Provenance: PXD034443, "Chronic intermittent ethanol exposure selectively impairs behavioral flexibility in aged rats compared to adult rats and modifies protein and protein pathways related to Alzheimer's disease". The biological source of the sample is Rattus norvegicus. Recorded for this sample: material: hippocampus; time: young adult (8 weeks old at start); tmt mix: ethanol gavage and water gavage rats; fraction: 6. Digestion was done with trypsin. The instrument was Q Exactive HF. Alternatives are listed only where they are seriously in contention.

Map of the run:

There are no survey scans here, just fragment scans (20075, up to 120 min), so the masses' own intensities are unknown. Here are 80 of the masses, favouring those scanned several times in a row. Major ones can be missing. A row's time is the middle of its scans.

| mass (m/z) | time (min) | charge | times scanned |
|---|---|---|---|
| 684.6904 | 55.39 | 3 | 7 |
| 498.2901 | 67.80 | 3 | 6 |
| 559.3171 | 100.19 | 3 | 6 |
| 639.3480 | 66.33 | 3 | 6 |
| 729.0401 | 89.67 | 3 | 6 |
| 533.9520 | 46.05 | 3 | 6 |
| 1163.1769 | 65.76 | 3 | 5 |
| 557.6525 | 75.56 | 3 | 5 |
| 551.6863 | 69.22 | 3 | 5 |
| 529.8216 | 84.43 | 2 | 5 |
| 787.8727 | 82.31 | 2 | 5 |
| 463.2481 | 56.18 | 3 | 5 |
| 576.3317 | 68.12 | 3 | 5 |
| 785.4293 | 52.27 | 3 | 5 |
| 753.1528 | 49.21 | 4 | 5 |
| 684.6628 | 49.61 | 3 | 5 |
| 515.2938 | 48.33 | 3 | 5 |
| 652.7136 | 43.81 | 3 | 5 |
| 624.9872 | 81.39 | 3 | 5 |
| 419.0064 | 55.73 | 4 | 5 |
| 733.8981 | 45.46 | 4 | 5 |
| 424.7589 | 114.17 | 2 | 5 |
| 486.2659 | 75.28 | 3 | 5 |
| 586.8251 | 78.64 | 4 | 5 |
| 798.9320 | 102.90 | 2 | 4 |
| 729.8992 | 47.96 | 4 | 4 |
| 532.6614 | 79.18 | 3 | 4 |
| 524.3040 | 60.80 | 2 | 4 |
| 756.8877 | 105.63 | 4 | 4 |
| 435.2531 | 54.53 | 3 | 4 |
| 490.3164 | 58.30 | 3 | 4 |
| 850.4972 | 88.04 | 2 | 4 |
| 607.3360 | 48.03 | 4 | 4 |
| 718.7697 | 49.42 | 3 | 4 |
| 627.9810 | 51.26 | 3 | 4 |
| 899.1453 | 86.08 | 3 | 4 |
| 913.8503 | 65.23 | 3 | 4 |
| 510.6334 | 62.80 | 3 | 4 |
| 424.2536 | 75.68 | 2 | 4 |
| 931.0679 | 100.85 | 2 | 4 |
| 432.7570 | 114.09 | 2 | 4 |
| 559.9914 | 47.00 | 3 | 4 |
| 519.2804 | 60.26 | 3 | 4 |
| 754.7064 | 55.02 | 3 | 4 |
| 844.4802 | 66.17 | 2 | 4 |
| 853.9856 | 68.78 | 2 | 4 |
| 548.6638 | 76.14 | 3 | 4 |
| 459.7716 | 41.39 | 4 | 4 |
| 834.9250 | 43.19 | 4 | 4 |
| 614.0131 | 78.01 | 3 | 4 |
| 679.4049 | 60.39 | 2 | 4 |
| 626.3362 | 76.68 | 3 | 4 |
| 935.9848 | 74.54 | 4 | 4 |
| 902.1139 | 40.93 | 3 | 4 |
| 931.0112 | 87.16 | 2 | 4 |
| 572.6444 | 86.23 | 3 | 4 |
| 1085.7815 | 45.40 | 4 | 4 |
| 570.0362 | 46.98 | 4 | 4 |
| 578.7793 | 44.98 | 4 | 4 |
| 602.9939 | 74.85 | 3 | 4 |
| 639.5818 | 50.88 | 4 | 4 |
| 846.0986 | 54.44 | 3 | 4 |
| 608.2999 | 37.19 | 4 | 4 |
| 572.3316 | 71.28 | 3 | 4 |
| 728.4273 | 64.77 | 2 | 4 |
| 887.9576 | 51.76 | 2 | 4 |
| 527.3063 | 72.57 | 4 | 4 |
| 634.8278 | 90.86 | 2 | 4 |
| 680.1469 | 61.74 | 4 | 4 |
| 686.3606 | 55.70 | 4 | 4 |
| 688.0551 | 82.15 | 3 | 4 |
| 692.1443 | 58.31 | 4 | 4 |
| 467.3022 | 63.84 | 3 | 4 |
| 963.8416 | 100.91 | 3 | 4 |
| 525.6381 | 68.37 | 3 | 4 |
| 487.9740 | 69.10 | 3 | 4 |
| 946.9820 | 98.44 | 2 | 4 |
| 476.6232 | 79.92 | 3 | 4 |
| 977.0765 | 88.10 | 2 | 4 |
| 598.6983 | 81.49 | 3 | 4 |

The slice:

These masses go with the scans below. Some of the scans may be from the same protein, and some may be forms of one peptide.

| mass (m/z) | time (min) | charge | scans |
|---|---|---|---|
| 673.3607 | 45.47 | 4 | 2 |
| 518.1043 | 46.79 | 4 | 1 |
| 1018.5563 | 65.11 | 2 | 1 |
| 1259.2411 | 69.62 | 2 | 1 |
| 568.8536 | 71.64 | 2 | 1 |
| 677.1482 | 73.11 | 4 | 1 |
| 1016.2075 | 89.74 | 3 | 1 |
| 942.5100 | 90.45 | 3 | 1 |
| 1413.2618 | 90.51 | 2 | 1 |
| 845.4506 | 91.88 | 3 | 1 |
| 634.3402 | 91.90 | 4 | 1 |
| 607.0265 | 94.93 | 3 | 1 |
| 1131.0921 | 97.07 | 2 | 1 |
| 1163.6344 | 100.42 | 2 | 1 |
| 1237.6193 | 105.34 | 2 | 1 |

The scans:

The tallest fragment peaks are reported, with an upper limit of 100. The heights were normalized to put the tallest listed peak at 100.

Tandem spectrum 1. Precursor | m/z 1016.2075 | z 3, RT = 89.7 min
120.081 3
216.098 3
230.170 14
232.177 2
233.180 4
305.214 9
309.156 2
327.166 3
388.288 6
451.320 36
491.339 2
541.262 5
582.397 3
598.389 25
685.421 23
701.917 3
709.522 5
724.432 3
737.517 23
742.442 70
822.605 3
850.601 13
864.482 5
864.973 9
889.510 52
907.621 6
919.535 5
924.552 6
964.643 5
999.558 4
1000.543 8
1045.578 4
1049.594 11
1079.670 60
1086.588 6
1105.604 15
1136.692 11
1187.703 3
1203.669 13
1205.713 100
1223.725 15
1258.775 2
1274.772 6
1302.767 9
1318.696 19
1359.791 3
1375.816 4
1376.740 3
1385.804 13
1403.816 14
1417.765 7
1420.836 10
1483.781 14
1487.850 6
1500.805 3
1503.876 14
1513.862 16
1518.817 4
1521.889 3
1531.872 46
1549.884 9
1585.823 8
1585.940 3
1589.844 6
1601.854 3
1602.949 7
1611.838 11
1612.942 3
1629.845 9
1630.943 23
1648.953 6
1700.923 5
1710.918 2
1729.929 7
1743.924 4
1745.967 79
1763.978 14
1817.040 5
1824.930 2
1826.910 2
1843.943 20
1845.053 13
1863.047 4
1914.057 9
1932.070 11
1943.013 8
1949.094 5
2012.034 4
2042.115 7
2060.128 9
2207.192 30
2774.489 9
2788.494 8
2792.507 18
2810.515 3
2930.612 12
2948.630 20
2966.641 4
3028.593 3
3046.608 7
Interpretation: [TMTpro]-K[TMTpro]LGGDGS[Phospho]PTQVDVSQFGSFK[TMTpro]
Conf.: very likely
From: Microtubule-associated protein 1B (Map1b, P15205)
What each peak is: 120.081 imm(F); 216.098 int SQ; 305.214 tag ion; 309.156 int PTQ-H2O; 327.166 int PTQ; 451.320 y1; 541.262 int PTQVD; 598.389 y2; 685.421 y3; 709.522 a1; 724.432 y4-H2O; 737.517 b1; 742.442 y4; 822.605 a2; 850.601 b2; 889.510 y5; 907.621 b3; 964.643 b4; 999.558 y6-H2O; 1000.543 y6-NH3; 1079.670 b5; 1086.588 y7-H2O; 1136.692 b6; 1203.669 y8; 1205.713 b7-H3PO4; 1302.767 b8-H3PO4; 1318.696 y9; 1403.816 b9-H3PO4; 1417.765 y10; 1483.781 b9-H2O; 1531.872 b10-H3PO4; 1601.854 a10; 1611.838 b10-H2O; 1629.845 b10; 1630.943 b11-H3PO4; 1710.918 b11-H2O; 1743.924 y13; 1745.967 b12-H3PO4; 1826.910 b12-NH3; 1843.943 b12; 1932.070 b14-H3PO4; 1943.013 b13; 2012.034 b14-H2O; 2060.128 b15-H3PO4; 2207.192 b16-H3PO4; 3046.608 parent

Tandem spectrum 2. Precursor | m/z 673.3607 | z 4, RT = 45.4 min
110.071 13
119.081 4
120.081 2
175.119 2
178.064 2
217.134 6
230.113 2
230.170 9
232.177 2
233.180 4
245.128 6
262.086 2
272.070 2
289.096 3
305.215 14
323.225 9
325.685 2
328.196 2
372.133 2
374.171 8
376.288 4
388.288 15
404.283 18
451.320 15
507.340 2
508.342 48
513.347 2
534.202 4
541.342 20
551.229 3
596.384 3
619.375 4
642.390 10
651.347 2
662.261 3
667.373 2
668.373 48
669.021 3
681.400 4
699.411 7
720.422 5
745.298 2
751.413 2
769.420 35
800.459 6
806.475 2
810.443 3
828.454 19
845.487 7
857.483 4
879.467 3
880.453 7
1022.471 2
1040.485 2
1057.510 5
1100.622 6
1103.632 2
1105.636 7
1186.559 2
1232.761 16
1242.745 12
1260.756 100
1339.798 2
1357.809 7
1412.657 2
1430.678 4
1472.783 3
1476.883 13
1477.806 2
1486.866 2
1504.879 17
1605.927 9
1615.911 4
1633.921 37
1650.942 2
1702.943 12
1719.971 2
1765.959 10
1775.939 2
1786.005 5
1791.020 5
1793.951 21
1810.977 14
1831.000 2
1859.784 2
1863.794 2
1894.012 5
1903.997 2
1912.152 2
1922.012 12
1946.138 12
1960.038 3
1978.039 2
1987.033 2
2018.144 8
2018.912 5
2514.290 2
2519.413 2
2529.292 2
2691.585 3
Interpretation: [TMTpro]-VHTGEK[TMTpro]PFEC[Carbamidomethyl]QTC[Carbamidomethyl]GK[TMTpro]
Conf.: near certain
From: Zinc finger protein 307 (Zkscan3, Q5FVP7)
What each peak is: 110.071 imm(H); 120.081 imm(F); 217.134 int PF-CO; 230.113 int QT; 245.128 int PF; 262.086 int TC[Carbamidomethyl]; 289.096 int C[Carbamidomethyl]Q; 305.215 tag ion; 374.171 int PFE; 376.288 a1; 404.283 b1; 451.320 y1; 508.342 y2; 513.347 a2; 534.202 int PFEC[Carbamidomethyl]; 541.342 b2; 619.375 int GEK[TMTpro]; 642.390 b3; 651.347 y3-NH3; 662.261 int PFEC[Carbamidomethyl]Q; 668.373 y3; 681.400 b4-H2O; 699.411 b4; 720.422 int TGEK[TMTpro]; 751.413 y4-H2O; 769.420 y4; 800.459 a5; 806.475 int EK[TMTpro]PF; 810.443 b5-H2O; 828.454 b5; 879.467 y5-H2O; 880.453 y5-NH3; 1040.485 y6-NH3; 1057.510 y6; 1186.559 y7; 1232.761 a6; 1242.745 b6-H2O; 1260.756 b6; 1339.798 b7-H2O; 1357.809 b7; 1412.657 y9-H2O; 1430.678 y9; 1476.883 a8; 1486.866 b8-H2O; 1504.879 b8; 1605.927 a9; 1615.911 b9-H2O; 1633.921 b9; 1765.959 a10; 1775.939 b10-H2O; 1793.951 b10; 1894.012 a11; 1903.997 b11-H2O; 1922.012 b11

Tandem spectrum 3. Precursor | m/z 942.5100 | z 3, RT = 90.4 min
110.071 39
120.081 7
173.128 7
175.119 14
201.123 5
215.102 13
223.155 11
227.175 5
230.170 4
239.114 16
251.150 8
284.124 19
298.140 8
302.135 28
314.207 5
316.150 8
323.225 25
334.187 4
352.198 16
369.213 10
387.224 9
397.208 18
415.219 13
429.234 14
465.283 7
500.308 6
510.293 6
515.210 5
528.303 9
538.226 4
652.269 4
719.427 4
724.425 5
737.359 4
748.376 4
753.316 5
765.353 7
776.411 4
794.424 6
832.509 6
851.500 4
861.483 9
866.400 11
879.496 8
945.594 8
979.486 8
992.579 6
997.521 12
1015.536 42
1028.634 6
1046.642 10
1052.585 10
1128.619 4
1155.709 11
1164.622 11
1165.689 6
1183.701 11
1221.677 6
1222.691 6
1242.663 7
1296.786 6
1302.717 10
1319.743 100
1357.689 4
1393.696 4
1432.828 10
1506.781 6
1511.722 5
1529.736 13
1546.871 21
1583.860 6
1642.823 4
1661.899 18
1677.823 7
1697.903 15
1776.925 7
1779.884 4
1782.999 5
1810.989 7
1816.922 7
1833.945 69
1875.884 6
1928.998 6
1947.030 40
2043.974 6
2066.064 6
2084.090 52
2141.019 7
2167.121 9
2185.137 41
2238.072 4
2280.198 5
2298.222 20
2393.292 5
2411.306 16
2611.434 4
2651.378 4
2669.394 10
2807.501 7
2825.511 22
Interpretation: [TMTpro]-VDSILLTHIGDDNLPGINSMLQR
Conf.: near certain
From: Microtubule-associated protein 1B (Map1b, P15205)
What each peak is: 110.071 imm(H); 175.119 y1; 298.140 int DSI-H2O; 314.207 int SIL; 316.150 int DSI; 334.187 int LTH-H2O; 352.198 int LTH; 429.234 int DSIL; 465.283 int LLTH; 719.427 b4; 748.376 y6; 832.509 b5; 945.594 b6; 1015.536 y9; 1028.634 b7-H2O; 1046.642 b7; 1128.619 y10; 1155.709 a8; 1165.689 b8-H2O; 1183.701 b8; 1242.663 y11; 1296.786 b9; 1357.689 y12; 1511.722 y14-H2O; 1529.736 y14; 1583.860 b12; 1642.823 y15; 1697.903 b13; 1779.884 y16; 1782.999 a14; 1810.989 b14; 2825.511 parent

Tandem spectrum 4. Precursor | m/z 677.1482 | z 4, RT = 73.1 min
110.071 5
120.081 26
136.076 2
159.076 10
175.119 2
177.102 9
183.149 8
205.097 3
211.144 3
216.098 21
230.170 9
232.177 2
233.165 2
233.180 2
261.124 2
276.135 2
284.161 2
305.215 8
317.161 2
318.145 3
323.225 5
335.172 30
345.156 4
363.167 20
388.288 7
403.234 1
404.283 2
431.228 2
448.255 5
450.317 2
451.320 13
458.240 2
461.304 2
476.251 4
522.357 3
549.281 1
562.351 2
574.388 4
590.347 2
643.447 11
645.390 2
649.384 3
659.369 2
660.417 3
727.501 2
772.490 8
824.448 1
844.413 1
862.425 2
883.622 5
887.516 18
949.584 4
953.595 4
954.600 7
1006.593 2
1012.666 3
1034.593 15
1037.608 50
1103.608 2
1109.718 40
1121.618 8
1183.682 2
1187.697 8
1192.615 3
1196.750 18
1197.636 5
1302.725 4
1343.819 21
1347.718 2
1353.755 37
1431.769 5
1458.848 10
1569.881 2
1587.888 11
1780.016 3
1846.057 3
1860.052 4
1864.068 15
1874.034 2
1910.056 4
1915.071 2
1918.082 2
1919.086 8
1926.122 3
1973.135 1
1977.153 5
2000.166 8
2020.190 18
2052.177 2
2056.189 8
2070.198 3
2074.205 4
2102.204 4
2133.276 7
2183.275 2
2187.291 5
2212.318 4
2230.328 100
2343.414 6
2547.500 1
Interpretation: SAGFIPIK[TMTpro]EDFSPEK[TMTpro]K[TMTpro]
Conf.: near certain
From: Microtubule-associated protein 1B (Map1b, P15205)
What each peak is: 120.081 imm(F); 159.076 b2; 177.102 int GF-CO; 183.149 int IP-CO; 205.097 int GF; 211.144 int IP; 216.098 b3; 276.135 int AGF; 305.215 tag ion; 335.172 a4; 345.156 b4-H2O; 363.167 b4; 448.255 a5; 451.320 y1; 458.240 b5-H2O; 476.251 b5; 562.351 int K[TMTpro]E; 643.447 int PIK[TMTpro]; 772.490 int PIK[TMTpro]E; 824.448 int K[TMTpro]EDF; 883.622 y2; 887.516 int PIK[TMTpro]ED; 1012.666 y3; 1109.718 y4; 1196.750 y5; 1343.819 y6; 1458.848 y7; 1569.881 y8-H2O; 1587.888 y8; 2020.190 y9; 2133.276 y10; 2212.318 y11-H2O; 2230.328 y11; 2343.414 y12; 2547.500 y14

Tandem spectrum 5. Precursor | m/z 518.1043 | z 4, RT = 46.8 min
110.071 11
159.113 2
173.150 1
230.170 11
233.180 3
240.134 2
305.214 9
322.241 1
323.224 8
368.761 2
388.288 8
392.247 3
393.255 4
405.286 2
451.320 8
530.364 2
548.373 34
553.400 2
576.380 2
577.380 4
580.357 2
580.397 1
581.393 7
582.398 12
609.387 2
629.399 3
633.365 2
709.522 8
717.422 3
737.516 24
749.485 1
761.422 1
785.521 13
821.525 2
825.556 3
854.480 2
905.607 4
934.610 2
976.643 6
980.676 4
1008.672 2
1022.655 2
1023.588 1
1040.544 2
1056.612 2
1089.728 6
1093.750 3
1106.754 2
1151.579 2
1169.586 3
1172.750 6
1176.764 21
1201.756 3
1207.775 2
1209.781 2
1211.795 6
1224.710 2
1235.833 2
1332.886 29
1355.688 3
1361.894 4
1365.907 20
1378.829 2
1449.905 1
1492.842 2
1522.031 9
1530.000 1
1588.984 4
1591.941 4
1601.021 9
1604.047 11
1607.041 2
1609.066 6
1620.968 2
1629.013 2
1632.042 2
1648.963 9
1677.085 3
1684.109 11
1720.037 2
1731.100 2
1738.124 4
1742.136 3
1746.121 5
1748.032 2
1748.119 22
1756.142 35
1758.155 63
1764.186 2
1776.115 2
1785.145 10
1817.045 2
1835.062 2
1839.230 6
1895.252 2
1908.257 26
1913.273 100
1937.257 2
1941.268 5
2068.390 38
Interpretation: [TMTpro]-K[TMTpro]PAALK[TMTpro]PK[TMTpro]
Conf.: near certain
From: Microtubule-associated protein 1B (Map1b, P15205)
What each peak is: 305.214 tag ion; 451.320 y1; 530.364 y2-H2O; 548.373 y2; 709.522 a1; 737.516 b1; 905.607 b3; 976.643 b4; 980.676 y3; 1089.728 b5; 1093.750 y4; 1235.833 y6; 1332.886 y7; 1522.031 b6

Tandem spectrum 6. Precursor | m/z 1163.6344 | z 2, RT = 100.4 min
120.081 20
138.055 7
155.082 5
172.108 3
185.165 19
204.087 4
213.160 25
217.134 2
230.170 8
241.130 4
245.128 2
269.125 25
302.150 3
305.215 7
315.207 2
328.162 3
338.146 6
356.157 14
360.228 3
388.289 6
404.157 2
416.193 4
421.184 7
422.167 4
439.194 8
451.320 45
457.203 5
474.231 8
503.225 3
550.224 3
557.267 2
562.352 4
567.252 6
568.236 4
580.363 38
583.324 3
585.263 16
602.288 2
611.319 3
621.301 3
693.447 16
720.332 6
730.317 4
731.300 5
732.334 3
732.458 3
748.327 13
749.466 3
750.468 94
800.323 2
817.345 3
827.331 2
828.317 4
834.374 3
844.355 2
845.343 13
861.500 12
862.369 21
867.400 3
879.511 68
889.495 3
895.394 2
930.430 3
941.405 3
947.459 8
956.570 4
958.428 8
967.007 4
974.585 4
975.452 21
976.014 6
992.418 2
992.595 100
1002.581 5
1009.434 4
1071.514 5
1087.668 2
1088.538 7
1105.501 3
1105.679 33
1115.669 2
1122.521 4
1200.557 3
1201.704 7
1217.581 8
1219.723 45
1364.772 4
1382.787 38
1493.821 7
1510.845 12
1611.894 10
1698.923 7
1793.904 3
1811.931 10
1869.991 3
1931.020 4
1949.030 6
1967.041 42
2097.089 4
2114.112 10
Interpretation: VLFPGNSTQYNILEGLEK[TMTpro]
Conf.: near certain
From: Microtubule-associated protein 1B (Map1b, P15205)
What each peak is: 120.081 imm(F); 155.082 int PG; 185.165 a2; 213.160 b2; 217.134 int FP-CO; 245.128 int FP; 269.125 int PGN; 302.150 int FPG; 305.215 tag ion; 356.157 int PGNS; 360.228 b3; 416.193 int FPGN; 451.320 y1; 457.203 int PGNST; 562.352 y2-H2O; 580.363 y2; 585.263 int PGNSTQ; 611.319 b6-NH3; 693.447 y3; 732.458 y4-H2O; 750.468 y4; 861.500 y5-H2O; 879.511 y5; 974.585 y6-H2O; 992.595 y6; 1087.668 y7-H2O; 1105.679 y7; 1201.704 y8-H2O; 1219.723 y8; 1364.772 y9-H2O; 1382.787 y9; 1493.821 y10-NH3; 1510.845 y10; 1611.894 y11; 1698.923 y12; 1869.991 y14; 1949.030 y15-H2O; 1967.041 y15; 2097.089 y16-NH3; 2114.112 y16

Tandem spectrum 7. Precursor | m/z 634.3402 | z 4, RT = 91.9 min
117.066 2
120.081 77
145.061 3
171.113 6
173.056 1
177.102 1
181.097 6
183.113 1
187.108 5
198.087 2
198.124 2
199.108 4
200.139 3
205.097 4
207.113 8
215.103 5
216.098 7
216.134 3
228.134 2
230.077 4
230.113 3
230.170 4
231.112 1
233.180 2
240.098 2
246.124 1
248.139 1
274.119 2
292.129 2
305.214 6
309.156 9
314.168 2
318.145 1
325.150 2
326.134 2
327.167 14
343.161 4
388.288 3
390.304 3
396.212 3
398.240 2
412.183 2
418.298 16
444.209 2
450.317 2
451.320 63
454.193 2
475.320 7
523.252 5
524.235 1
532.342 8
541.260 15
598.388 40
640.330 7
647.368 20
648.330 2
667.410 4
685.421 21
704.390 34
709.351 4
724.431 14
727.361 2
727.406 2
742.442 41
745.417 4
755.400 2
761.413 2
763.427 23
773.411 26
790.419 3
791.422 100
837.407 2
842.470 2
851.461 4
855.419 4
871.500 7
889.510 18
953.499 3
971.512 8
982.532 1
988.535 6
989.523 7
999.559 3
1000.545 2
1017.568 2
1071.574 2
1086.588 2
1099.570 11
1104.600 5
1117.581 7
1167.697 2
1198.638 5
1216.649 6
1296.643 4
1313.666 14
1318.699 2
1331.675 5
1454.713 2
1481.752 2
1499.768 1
Against scan 1, this peptide measures about 512.27 Da lighter. Recurring here: scan 1's y1, y2, y3, y4, y5 and y9. Moved by the same mass: that scan's b10 to 1117.581 (b9 here), b12 to 1331.675 (b11 here).
Interpretation: [TMTpro]-LGGDGSPTQVDVSQFGSFK[TMTpro]
Conf.: near certain
From: Microtubule-associated protein 1B (Map1b, P15205)
What each peak is: 117.066 int GS-CO; 120.081 imm(F); 145.061 int GS; 171.113 int PT-CO; 173.056 int GD; 177.102 int FG-CO; 181.097 int PT-H2O; 187.108 int VS; 198.087 int SQ-H2O; 199.108 int PT; 200.139 int QV-CO; 205.097 int FG; 215.103 int VD; 216.098 int SQ; 228.134 int QV; 230.077 int GGD; 230.113 int TQ; 274.119 int FGS-H2O; 292.129 int FGS; 305.214 tag ion; 309.156 int PTQ-H2O; 327.167 int PTQ; 343.161 int QVD; 390.304 a1; 418.298 b1; 444.209 int TQVD; 451.320 y1; 475.320 b2; 532.342 b3; 541.260 int PTQVD; 598.388 y2; 640.330 int PTQVDV; 647.368 b4; 667.410 y3-H2O; 685.421 y3; 704.390 b5; 724.431 y4-H2O; 742.442 y4; 763.427 a6; 773.411 y11++; 791.422 b6; 871.500 y5-H2O; 889.510 y5; 971.512 b8-H2O; 989.523 b8; 999.559 y6-H2O; 1000.545 y6-NH3; 1017.568 y6; 1086.588 y7-H2O; 1099.570 b9-H2O; 1104.600 y7; 1117.581 b9; 1198.638 b10-H2O; 1216.649 b10; 1313.666 b11-H2O; 1318.699 y9; 1331.675 b11; 1499.768 b13-H2O

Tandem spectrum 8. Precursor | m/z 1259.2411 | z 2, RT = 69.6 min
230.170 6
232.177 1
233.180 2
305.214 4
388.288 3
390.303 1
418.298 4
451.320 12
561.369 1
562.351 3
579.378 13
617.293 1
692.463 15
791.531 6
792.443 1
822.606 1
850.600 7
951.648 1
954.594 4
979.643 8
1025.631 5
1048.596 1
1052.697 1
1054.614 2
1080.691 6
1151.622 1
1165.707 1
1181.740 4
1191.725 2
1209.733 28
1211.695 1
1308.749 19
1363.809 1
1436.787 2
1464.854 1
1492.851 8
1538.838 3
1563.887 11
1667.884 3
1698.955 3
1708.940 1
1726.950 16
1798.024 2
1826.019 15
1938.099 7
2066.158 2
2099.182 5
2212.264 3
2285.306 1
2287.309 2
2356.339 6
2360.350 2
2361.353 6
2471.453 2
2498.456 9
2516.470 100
Interpretation: [TMTpro]-LK[TMTpro]ETEPGEAYVIQK[TMTpro]
Conf.: near certain
From: Microtubule-associated protein 1B (Map1b, P15205)
What each peak is: 305.214 tag ion; 390.303 a1; 418.298 b1; 451.320 y1; 561.369 y2-H2O; 562.351 y2-NH3; 579.378 y2; 617.293 int PGEAYV; 692.463 y3; 791.531 y4; 792.443 int K[TMTpro]ETE; 822.606 a2; 850.600 b2; 951.648 a3; 954.594 y5; 979.643 b3; 1025.631 y6; 1052.697 a4; 1080.691 b4; 1181.740 a5; 1191.725 b5-H2O; 1209.733 b5; 1211.695 y8; 1308.749 y9; 1363.809 b7; 1464.854 a8; 1492.851 b8; 1538.838 y11; 1563.887 b9; 1667.884 y12; 1698.955 a10; 1708.940 b10-H2O; 1726.950 b10; 1798.024 a11; 1826.019 b11

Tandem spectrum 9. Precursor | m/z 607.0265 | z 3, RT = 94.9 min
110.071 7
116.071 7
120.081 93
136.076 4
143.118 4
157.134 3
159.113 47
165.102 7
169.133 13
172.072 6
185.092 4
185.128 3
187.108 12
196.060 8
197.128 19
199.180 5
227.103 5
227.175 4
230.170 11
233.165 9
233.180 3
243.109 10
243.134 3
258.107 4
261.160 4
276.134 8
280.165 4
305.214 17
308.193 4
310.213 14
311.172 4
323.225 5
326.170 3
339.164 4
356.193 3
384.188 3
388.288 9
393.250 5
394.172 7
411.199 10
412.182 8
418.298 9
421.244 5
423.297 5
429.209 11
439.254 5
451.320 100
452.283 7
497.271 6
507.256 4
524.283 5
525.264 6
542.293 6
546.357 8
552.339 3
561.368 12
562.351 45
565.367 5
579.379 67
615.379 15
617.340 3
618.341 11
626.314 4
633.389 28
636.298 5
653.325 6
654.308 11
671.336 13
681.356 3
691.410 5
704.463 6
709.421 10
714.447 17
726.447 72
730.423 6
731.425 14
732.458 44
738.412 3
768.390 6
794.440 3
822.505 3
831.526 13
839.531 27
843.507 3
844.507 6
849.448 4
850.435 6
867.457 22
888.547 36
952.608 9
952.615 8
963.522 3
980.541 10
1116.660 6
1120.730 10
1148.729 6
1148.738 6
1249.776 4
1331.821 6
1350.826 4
Interpretation: SVGNAIEPVILFQK[TMTpro]
Conf.: near certain
From: Microtubule-associated protein 1B (Map1b, P15205)
What each peak is: 120.081 imm(F); 157.134 int AI-CO; 159.113 a2; 169.133 int PV-CO; 172.072 int GN; 185.128 int AI; 187.108 b2; 197.128 int PV; 199.180 int IL-CO; 227.103 int EP; 227.175 int IL; 233.165 int LF-CO; 243.109 int GNA; 243.134 int IE; 261.160 int LF; 276.134 int FQ; 305.214 tag ion; 310.213 int PVI; 326.170 int EPV; 356.193 int GNAI; 411.199 b5-H2O; 412.182 b5-NH3; 423.297 int PVIL; 429.209 b5; 439.254 int IEPV; 451.320 y1; 524.283 b6-H2O; 525.264 b6-NH3; 542.293 b6; 561.368 y2-H2O; 562.351 y2-NH3; 579.379 y2; 653.325 b7-H2O; 654.308 b7-NH3; 671.336 b7; 709.421 y3-NH3; 726.447 y3; 768.390 b8; 822.505 y4-NH3; 839.531 y4; 849.448 b9-H2O; 850.435 b9-NH3; 867.457 b9; 952.615 y5; 963.522 b10-NH3; 980.541 b10; 1148.738 y7

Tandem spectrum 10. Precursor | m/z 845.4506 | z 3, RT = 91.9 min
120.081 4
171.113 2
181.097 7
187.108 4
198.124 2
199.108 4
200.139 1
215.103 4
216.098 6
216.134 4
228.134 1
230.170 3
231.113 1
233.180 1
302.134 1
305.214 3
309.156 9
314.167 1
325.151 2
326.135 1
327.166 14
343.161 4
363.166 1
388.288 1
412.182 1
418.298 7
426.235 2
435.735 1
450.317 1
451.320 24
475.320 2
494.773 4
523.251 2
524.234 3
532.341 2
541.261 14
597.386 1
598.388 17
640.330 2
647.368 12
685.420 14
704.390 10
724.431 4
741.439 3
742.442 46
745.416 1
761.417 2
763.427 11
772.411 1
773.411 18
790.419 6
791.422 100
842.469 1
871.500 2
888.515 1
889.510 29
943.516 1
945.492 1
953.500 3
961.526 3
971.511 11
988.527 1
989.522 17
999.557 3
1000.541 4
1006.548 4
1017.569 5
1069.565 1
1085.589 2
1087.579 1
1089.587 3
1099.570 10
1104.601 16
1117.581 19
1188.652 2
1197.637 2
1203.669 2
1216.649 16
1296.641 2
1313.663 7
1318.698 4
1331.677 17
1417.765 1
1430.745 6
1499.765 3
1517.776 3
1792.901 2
Same neutral mass as scan 7, at another charge and at about the same time. Recurring here: scan 7's y2, y3, y4, y5, y6, y7, y9 and y11++.
Interpretation: [TMTpro]-LGGDGSPTQVDVSQFGSFK[TMTpro]
Conf.: near certain
From: Microtubule-associated protein 1B (Map1b, P15205)
What each peak is: 120.081 imm(F); 171.113 int PT-CO; 181.097 int PT-H2O; 187.108 int VS; 199.108 int PT; 200.139 int QV-CO; 215.103 int VD; 216.098 int SQ; 228.134 int QV; 302.134 int DVS; 305.214 tag ion; 309.156 int PTQ-H2O; 327.166 int PTQ; 343.161 int QVD; 363.166 int SQF; 418.298 b1; 426.235 int PTQV; 451.320 y1; 475.320 b2; 532.341 b3; 541.261 int PTQVD; 598.388 y2; 640.330 int PTQVDV; 647.368 b4; 685.420 y3; 704.390 b5; 724.431 y4-H2O; 742.442 y4; 763.427 a6; 773.411 y11++; 791.422 b6; 871.500 y5-H2O; 889.510 y5; 961.526 a8; 971.511 b8-H2O; 989.522 b8; 999.557 y6-H2O; 1000.541 y6-NH3; 1017.569 y6; 1087.579 y7-NH3; 1089.587 a9; 1099.570 b9-H2O; 1104.601 y7; 1117.581 b9; 1188.652 a10; 1203.669 y8; 1216.649 b10; 1313.663 b11-H2O; 1318.698 y9; 1331.677 b11; 1417.765 y10; 1430.745 b12; 1499.765 b13-H2O; 1517.776 b13; 1792.901 b15

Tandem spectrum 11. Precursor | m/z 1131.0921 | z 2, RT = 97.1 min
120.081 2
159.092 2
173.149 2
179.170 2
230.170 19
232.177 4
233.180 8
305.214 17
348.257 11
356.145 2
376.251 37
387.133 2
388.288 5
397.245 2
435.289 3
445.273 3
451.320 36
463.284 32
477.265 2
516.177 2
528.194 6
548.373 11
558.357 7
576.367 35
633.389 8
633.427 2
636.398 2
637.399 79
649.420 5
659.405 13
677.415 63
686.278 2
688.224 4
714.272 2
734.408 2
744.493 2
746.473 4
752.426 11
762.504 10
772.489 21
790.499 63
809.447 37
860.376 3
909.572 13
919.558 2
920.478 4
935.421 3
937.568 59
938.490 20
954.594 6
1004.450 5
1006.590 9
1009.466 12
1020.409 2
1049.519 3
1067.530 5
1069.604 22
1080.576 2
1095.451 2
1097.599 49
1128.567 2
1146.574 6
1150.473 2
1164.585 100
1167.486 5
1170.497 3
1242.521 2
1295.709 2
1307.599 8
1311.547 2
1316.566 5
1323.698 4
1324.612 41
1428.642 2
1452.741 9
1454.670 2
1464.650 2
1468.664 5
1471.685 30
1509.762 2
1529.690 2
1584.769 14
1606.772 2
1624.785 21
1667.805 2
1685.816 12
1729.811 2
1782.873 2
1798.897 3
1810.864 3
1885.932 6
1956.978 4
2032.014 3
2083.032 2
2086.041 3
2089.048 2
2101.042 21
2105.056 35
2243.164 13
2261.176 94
Interpretation: [TMTpro]-ASLTLFC[Carbamidomethyl]PEEGDWK[TMTpro]
Conf.: near certain
From: Microtubule-associated protein 1B (Map1b, P15205)
What each peak is: 120.081 imm(F); 159.092 imm(W); 305.214 tag ion; 348.257 a1; 356.145 int PEE; 376.251 b1; 387.133 int C[Carbamidomethyl]PE; 435.289 a2; 445.273 b2-H2O; 451.320 y1; 463.284 b2; 516.177 int C[Carbamidomethyl]PEE; 528.194 int PEEGD; 548.373 a3; 558.357 b3-H2O; 576.367 b3; 637.399 y2; 649.420 a4; 659.405 b4-H2O; 677.415 b4; 714.272 int PEEGDW; 734.408 y3-H2O; 752.426 y3; 762.504 a5; 772.489 b5-H2O; 790.499 b5; 809.447 y4; 909.572 a6; 919.558 b6-H2O; 920.478 y5-H2O; 937.568 b6; 938.490 y5; 1049.519 y6-H2O; 1067.530 y6; 1069.604 a7; 1097.599 b7; 1146.574 y7-H2O; 1164.585 y7; 1307.599 y8-NH3; 1323.698 b9; 1324.612 y8; 1452.741 b10; 1454.670 y9-NH3; 1471.685 y9; 1509.762 b11; 1584.769 y10; 1606.772 b12-H2O; 1624.785 b12; 1667.805 y11-H2O; 1685.816 y11; 1782.873 a13; 1798.897 y12; 1810.864 b13; 1885.932 y13; 2261.176 parent

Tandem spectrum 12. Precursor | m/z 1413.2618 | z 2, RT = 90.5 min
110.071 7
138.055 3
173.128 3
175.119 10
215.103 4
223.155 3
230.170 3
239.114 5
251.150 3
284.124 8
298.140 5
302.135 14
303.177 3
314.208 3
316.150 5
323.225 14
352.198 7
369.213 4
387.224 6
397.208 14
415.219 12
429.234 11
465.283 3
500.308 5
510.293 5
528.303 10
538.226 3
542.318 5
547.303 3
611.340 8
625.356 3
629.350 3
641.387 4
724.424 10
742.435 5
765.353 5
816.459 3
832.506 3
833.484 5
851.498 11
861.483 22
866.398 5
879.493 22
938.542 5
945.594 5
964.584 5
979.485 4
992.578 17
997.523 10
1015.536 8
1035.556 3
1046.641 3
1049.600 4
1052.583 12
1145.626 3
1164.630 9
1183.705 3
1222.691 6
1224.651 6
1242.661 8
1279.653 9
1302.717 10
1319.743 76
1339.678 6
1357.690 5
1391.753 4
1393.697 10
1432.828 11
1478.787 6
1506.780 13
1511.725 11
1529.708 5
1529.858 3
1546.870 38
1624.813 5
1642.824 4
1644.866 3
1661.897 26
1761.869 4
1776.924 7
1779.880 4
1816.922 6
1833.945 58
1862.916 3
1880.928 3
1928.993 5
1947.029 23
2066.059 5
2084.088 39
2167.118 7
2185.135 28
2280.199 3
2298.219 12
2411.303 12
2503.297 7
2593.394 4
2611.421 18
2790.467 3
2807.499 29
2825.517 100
Same neutral mass as scan 3, at another charge and at about the same time. Shared peaks include scan 3's b7, b8, y1, y9, y11, y12, y15 and y16.
Interpretation: [TMTpro]-VDSILLTHIGDDNLPGINSMLQR
Conf.: very likely
From: Microtubule-associated protein 1B (Map1b, P15205)
What each peak is: 110.071 imm(H); 175.119 y1; 303.177 y2; 547.303 y4; 832.506 b5; 945.594 b6; 1015.536 y9; 1046.641 b7; 1183.705 b8; 1224.651 y11-H2O; 1242.661 y11; 1339.678 y12-H2O; 1357.690 y12; 1511.725 y14-H2O; 1624.813 y15-H2O; 1642.824 y15; 1761.869 y16-H2O; 1779.880 y16; 1862.916 y17-H2O; 1880.928 y17; 2825.517 parent

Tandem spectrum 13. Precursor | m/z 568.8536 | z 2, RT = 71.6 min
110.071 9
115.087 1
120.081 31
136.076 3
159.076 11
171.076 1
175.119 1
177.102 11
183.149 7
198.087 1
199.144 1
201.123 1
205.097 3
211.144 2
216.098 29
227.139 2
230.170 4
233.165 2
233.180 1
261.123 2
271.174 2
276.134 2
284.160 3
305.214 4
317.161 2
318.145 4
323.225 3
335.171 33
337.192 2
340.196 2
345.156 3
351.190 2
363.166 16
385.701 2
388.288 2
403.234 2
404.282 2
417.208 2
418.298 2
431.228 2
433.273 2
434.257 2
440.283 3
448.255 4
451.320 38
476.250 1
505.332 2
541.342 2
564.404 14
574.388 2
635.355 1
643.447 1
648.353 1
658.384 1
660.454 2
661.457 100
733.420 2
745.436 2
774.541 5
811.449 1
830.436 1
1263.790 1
Compared with scan 4, the neutral mass is about 1568.87 Da lighter. The peaks in common include that scan's b2, b3, b4, b5 and y1. Moved by the same mass: scan 4's y10 to 564.404 (y2 here), y11 to 661.457 (y3 here), y12 to 774.541 (y4 here).
Interpretation: SAGFIPIK[TMTpro]
Conf.: near certain
From: Microtubule-associated protein 1B (Map1b, P15205)
What each peak is: 120.081 imm(F); 159.076 b2; 177.102 int GF-CO; 183.149 int IP-CO; 198.087 b3-H2O; 205.097 int GF; 211.144 int IP; 216.098 b3; 276.134 int AGF; 305.214 tag ion; 335.171 a4; 345.156 b4-H2O; 363.166 b4; 448.255 a5; 451.320 y1; 476.250 b5; 564.404 y2; 643.447 y3-H2O; 661.457 y3; 774.541 y4

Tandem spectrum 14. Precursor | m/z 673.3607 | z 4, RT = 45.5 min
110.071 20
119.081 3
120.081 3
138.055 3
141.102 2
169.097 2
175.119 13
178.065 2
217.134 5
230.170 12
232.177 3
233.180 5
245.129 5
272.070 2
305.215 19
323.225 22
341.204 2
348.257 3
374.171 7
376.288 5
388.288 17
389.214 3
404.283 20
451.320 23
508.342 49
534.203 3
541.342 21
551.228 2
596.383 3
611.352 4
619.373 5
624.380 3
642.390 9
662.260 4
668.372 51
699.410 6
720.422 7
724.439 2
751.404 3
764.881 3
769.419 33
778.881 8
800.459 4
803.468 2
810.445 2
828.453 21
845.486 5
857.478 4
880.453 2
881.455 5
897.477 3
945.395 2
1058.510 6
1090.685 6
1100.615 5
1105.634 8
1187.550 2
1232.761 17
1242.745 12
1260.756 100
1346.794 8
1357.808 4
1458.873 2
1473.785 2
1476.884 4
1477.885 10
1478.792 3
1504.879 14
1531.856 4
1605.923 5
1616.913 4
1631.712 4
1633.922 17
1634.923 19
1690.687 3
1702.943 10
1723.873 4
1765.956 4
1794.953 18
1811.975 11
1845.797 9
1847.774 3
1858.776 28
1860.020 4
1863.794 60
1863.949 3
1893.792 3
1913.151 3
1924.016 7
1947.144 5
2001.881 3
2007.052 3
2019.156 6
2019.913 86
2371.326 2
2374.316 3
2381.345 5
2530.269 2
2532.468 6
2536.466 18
The same precursor as scan 2 and at about the same time. Recurring here: that scan's b6, b7, b8, b9, y1, y2, y3 and y4.
Interpretation: [TMTpro]-VHTGEK[TMTpro]PFEC[Carbamidomethyl]QTC[Carbamidomethyl]GK[TMTpro]
Conf.: near certain
From: Zinc finger protein 307 (Zkscan3, Q5FVP7)
What each peak is: 110.071 imm(H); 120.081 imm(F); 217.134 int PF-CO; 245.129 int PF; 305.215 tag ion; 341.204 b4-H2O++; 374.171 int PFE; 376.288 a1; 404.283 b1; 451.320 y1; 508.342 y2; 534.203 int PFEC[Carbamidomethyl]; 541.342 b2; 619.373 int GEK[TMTpro]; 624.380 b3-H2O; 642.390 b3; 662.260 int PFEC[Carbamidomethyl]Q; 668.372 y3; 699.410 b4; 720.422 int TGEK[TMTpro]; 751.404 y4-H2O; 769.419 y4; 800.459 a5; 810.445 b5-H2O; 828.453 b5; 880.453 y5-NH3; 897.477 y5; 1232.761 a6; 1242.745 b6-H2O; 1260.756 b6; 1357.808 b7; 1476.884 a8; 1504.879 b8; 1605.923 a9; 1633.922 b9; 1634.923 b9 isotope

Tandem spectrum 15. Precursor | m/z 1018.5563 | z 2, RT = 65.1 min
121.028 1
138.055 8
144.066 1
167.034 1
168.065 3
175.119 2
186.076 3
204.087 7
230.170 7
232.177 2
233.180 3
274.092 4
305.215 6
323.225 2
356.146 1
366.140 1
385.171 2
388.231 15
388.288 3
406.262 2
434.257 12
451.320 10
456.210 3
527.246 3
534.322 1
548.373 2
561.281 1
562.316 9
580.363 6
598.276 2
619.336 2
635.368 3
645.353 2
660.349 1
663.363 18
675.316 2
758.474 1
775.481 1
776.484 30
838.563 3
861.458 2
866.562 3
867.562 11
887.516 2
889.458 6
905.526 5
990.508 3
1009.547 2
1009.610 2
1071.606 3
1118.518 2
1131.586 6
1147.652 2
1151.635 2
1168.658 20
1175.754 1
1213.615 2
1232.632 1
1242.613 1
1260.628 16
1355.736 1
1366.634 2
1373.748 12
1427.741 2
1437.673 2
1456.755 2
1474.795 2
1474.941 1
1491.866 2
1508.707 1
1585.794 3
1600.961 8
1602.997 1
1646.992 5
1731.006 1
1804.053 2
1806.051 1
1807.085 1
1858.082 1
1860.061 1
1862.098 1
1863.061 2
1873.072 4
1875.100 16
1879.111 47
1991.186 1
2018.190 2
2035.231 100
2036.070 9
Interpretation: [TMTpro]-EQTPEELEPVEK[TMTpro]
Conf.: near certain
From: Microtubule-associated protein 1B (Map1b, P15205)
What each peak is: 305.215 tag ion; 356.146 int PEE; 406.262 a1; 434.257 b1; 451.320 y1; 456.210 int QTPE; 534.322 a2; 562.316 b2; 580.363 y2; 598.276 int PEELE; 635.368 a3; 645.353 b3-H2O; 663.363 b3; 758.474 y4-H2O; 776.484 y4; 861.458 a5; 887.516 y5-H2O; 889.458 b5; 905.526 y5; 1009.547 parent-H2O++; 1131.586 b7; 1147.652 y7; 1232.632 a8; 1242.613 b8-H2O; 1260.628 b8; 1355.736 y9-H2O; 1373.748 y9; 1456.755 b10; 1474.795 y10; 1585.794 b11

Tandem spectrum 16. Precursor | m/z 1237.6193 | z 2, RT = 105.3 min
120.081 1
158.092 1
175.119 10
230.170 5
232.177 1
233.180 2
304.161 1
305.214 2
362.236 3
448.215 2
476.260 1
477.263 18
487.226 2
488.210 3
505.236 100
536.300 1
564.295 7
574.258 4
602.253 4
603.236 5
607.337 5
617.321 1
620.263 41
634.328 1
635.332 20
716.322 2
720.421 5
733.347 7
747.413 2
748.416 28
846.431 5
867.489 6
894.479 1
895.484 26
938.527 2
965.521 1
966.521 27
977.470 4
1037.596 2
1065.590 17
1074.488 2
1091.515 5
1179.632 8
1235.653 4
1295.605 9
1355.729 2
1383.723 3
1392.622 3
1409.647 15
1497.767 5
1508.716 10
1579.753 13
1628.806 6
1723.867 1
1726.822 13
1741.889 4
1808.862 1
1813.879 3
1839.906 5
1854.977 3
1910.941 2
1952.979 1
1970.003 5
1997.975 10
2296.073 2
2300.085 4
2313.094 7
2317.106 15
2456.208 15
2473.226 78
Interpretation: [TMTpro]-GDSALFAVNGFNMLIN[Deamidated]GGSER
Conf.: near certain
From: Microtubule-associated protein 1B (Map1b, P15205)
What each peak is: 120.081 imm(F); 158.092 y1-NH3; 175.119 y1; 304.161 y2; 305.214 tag ion; 362.236 b1; 448.215 y4; 477.263 b2; 487.226 y5-H2O; 488.210 y5-NH3; 505.236 y5; 536.300 a3; 564.295 b3; 602.253 y6-H2O; 603.236 y6-NH3; 607.337 a4; 617.321 b4-H2O; 620.263 y6; 635.332 b4; 716.322 y7-NH3; 720.421 a5; 733.347 y7; 748.416 b5; 846.431 y8; 867.489 a6; 895.484 b6; 938.527 a7; 966.521 b7; 977.470 y9; 1037.596 a8; 1065.590 b8; 1074.488 y10-NH3; 1091.515 y10; 1179.632 b9; 1295.605 y12; 1355.729 a11; 1383.723 b11; 1392.622 y13-NH3; 1409.647 y13; 1497.767 b12; 1508.716 y14; 1579.753 y15; 1628.806 b13; 1723.867 b14-H2O; 1726.822 y16; 1741.889 b14; 1839.906 y17; 1854.977 b15; 1910.941 y18; 1952.979 b16-NH3; 1970.003 b16; 1997.975 y19

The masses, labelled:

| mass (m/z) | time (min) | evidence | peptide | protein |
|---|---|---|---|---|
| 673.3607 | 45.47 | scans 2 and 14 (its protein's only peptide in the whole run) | [TMTpro]-VHTGEK[TMTpro]PFEC[Carbamidomethyl]QTC[Carbamidomethyl]GK[TMTpro] | Zkscan3 (rests on one peptide) |
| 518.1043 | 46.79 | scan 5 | [TMTpro]-K[TMTpro]PAALK[TMTpro]PK[TMTpro] | Map1b |
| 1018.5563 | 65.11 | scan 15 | [TMTpro]-EQTPEELEPVEK[TMTpro] | Map1b |
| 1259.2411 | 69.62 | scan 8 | [TMTpro]-LK[TMTpro]ETEPGEAYVIQK[TMTpro] | Map1b |
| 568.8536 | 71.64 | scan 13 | SAGFIPIK[TMTpro] | Map1b |
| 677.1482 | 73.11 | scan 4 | SAGFIPIK[TMTpro]EDFSPEK[TMTpro]K[TMTpro] | Map1b |
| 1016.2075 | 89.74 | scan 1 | [TMTpro]-K[TMTpro]LGGDGS[Phospho]PTQVDVSQFGSFK[TMTpro] | Map1b |
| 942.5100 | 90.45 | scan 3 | [TMTpro]-VDSILLTHIGDDNLPGINSMLQR | Map1b |
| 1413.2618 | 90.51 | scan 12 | [TMTpro]-VDSILLTHIGDDNLPGINSMLQR | Map1b |
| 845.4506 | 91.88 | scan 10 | [TMTpro]-LGGDGSPTQVDVSQFGSFK[TMTpro] | Map1b |
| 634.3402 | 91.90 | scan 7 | [TMTpro]-LGGDGSPTQVDVSQFGSFK[TMTpro] | Map1b |
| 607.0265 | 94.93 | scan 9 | SVGNAIEPVILFQK[TMTpro] | Map1b |
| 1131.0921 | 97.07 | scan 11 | [TMTpro]-ASLTLFC[Carbamidomethyl]PEEGDWK[TMTpro] | Map1b |
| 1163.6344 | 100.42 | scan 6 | VLFPGNSTQYNILEGLEK[TMTpro] | Map1b |
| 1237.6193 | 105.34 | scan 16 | [TMTpro]-GDSALFAVNGFNMLIN[Deamidated]GGSER | Map1b |

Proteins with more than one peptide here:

- Scans 1, 3, 4, 5, 6, 7, 8, 9, 10, 11, 12, 13, 15 and 16: 12 peptides of Microtubule-associated protein 1B (Map1b, P15205). These scans cover residues 184-197, 270-290, 304-326, 401-414, 487-504, 748-755, 860-873, 899-910, 1454-1469 and 1488-1507 of its 2461 residues.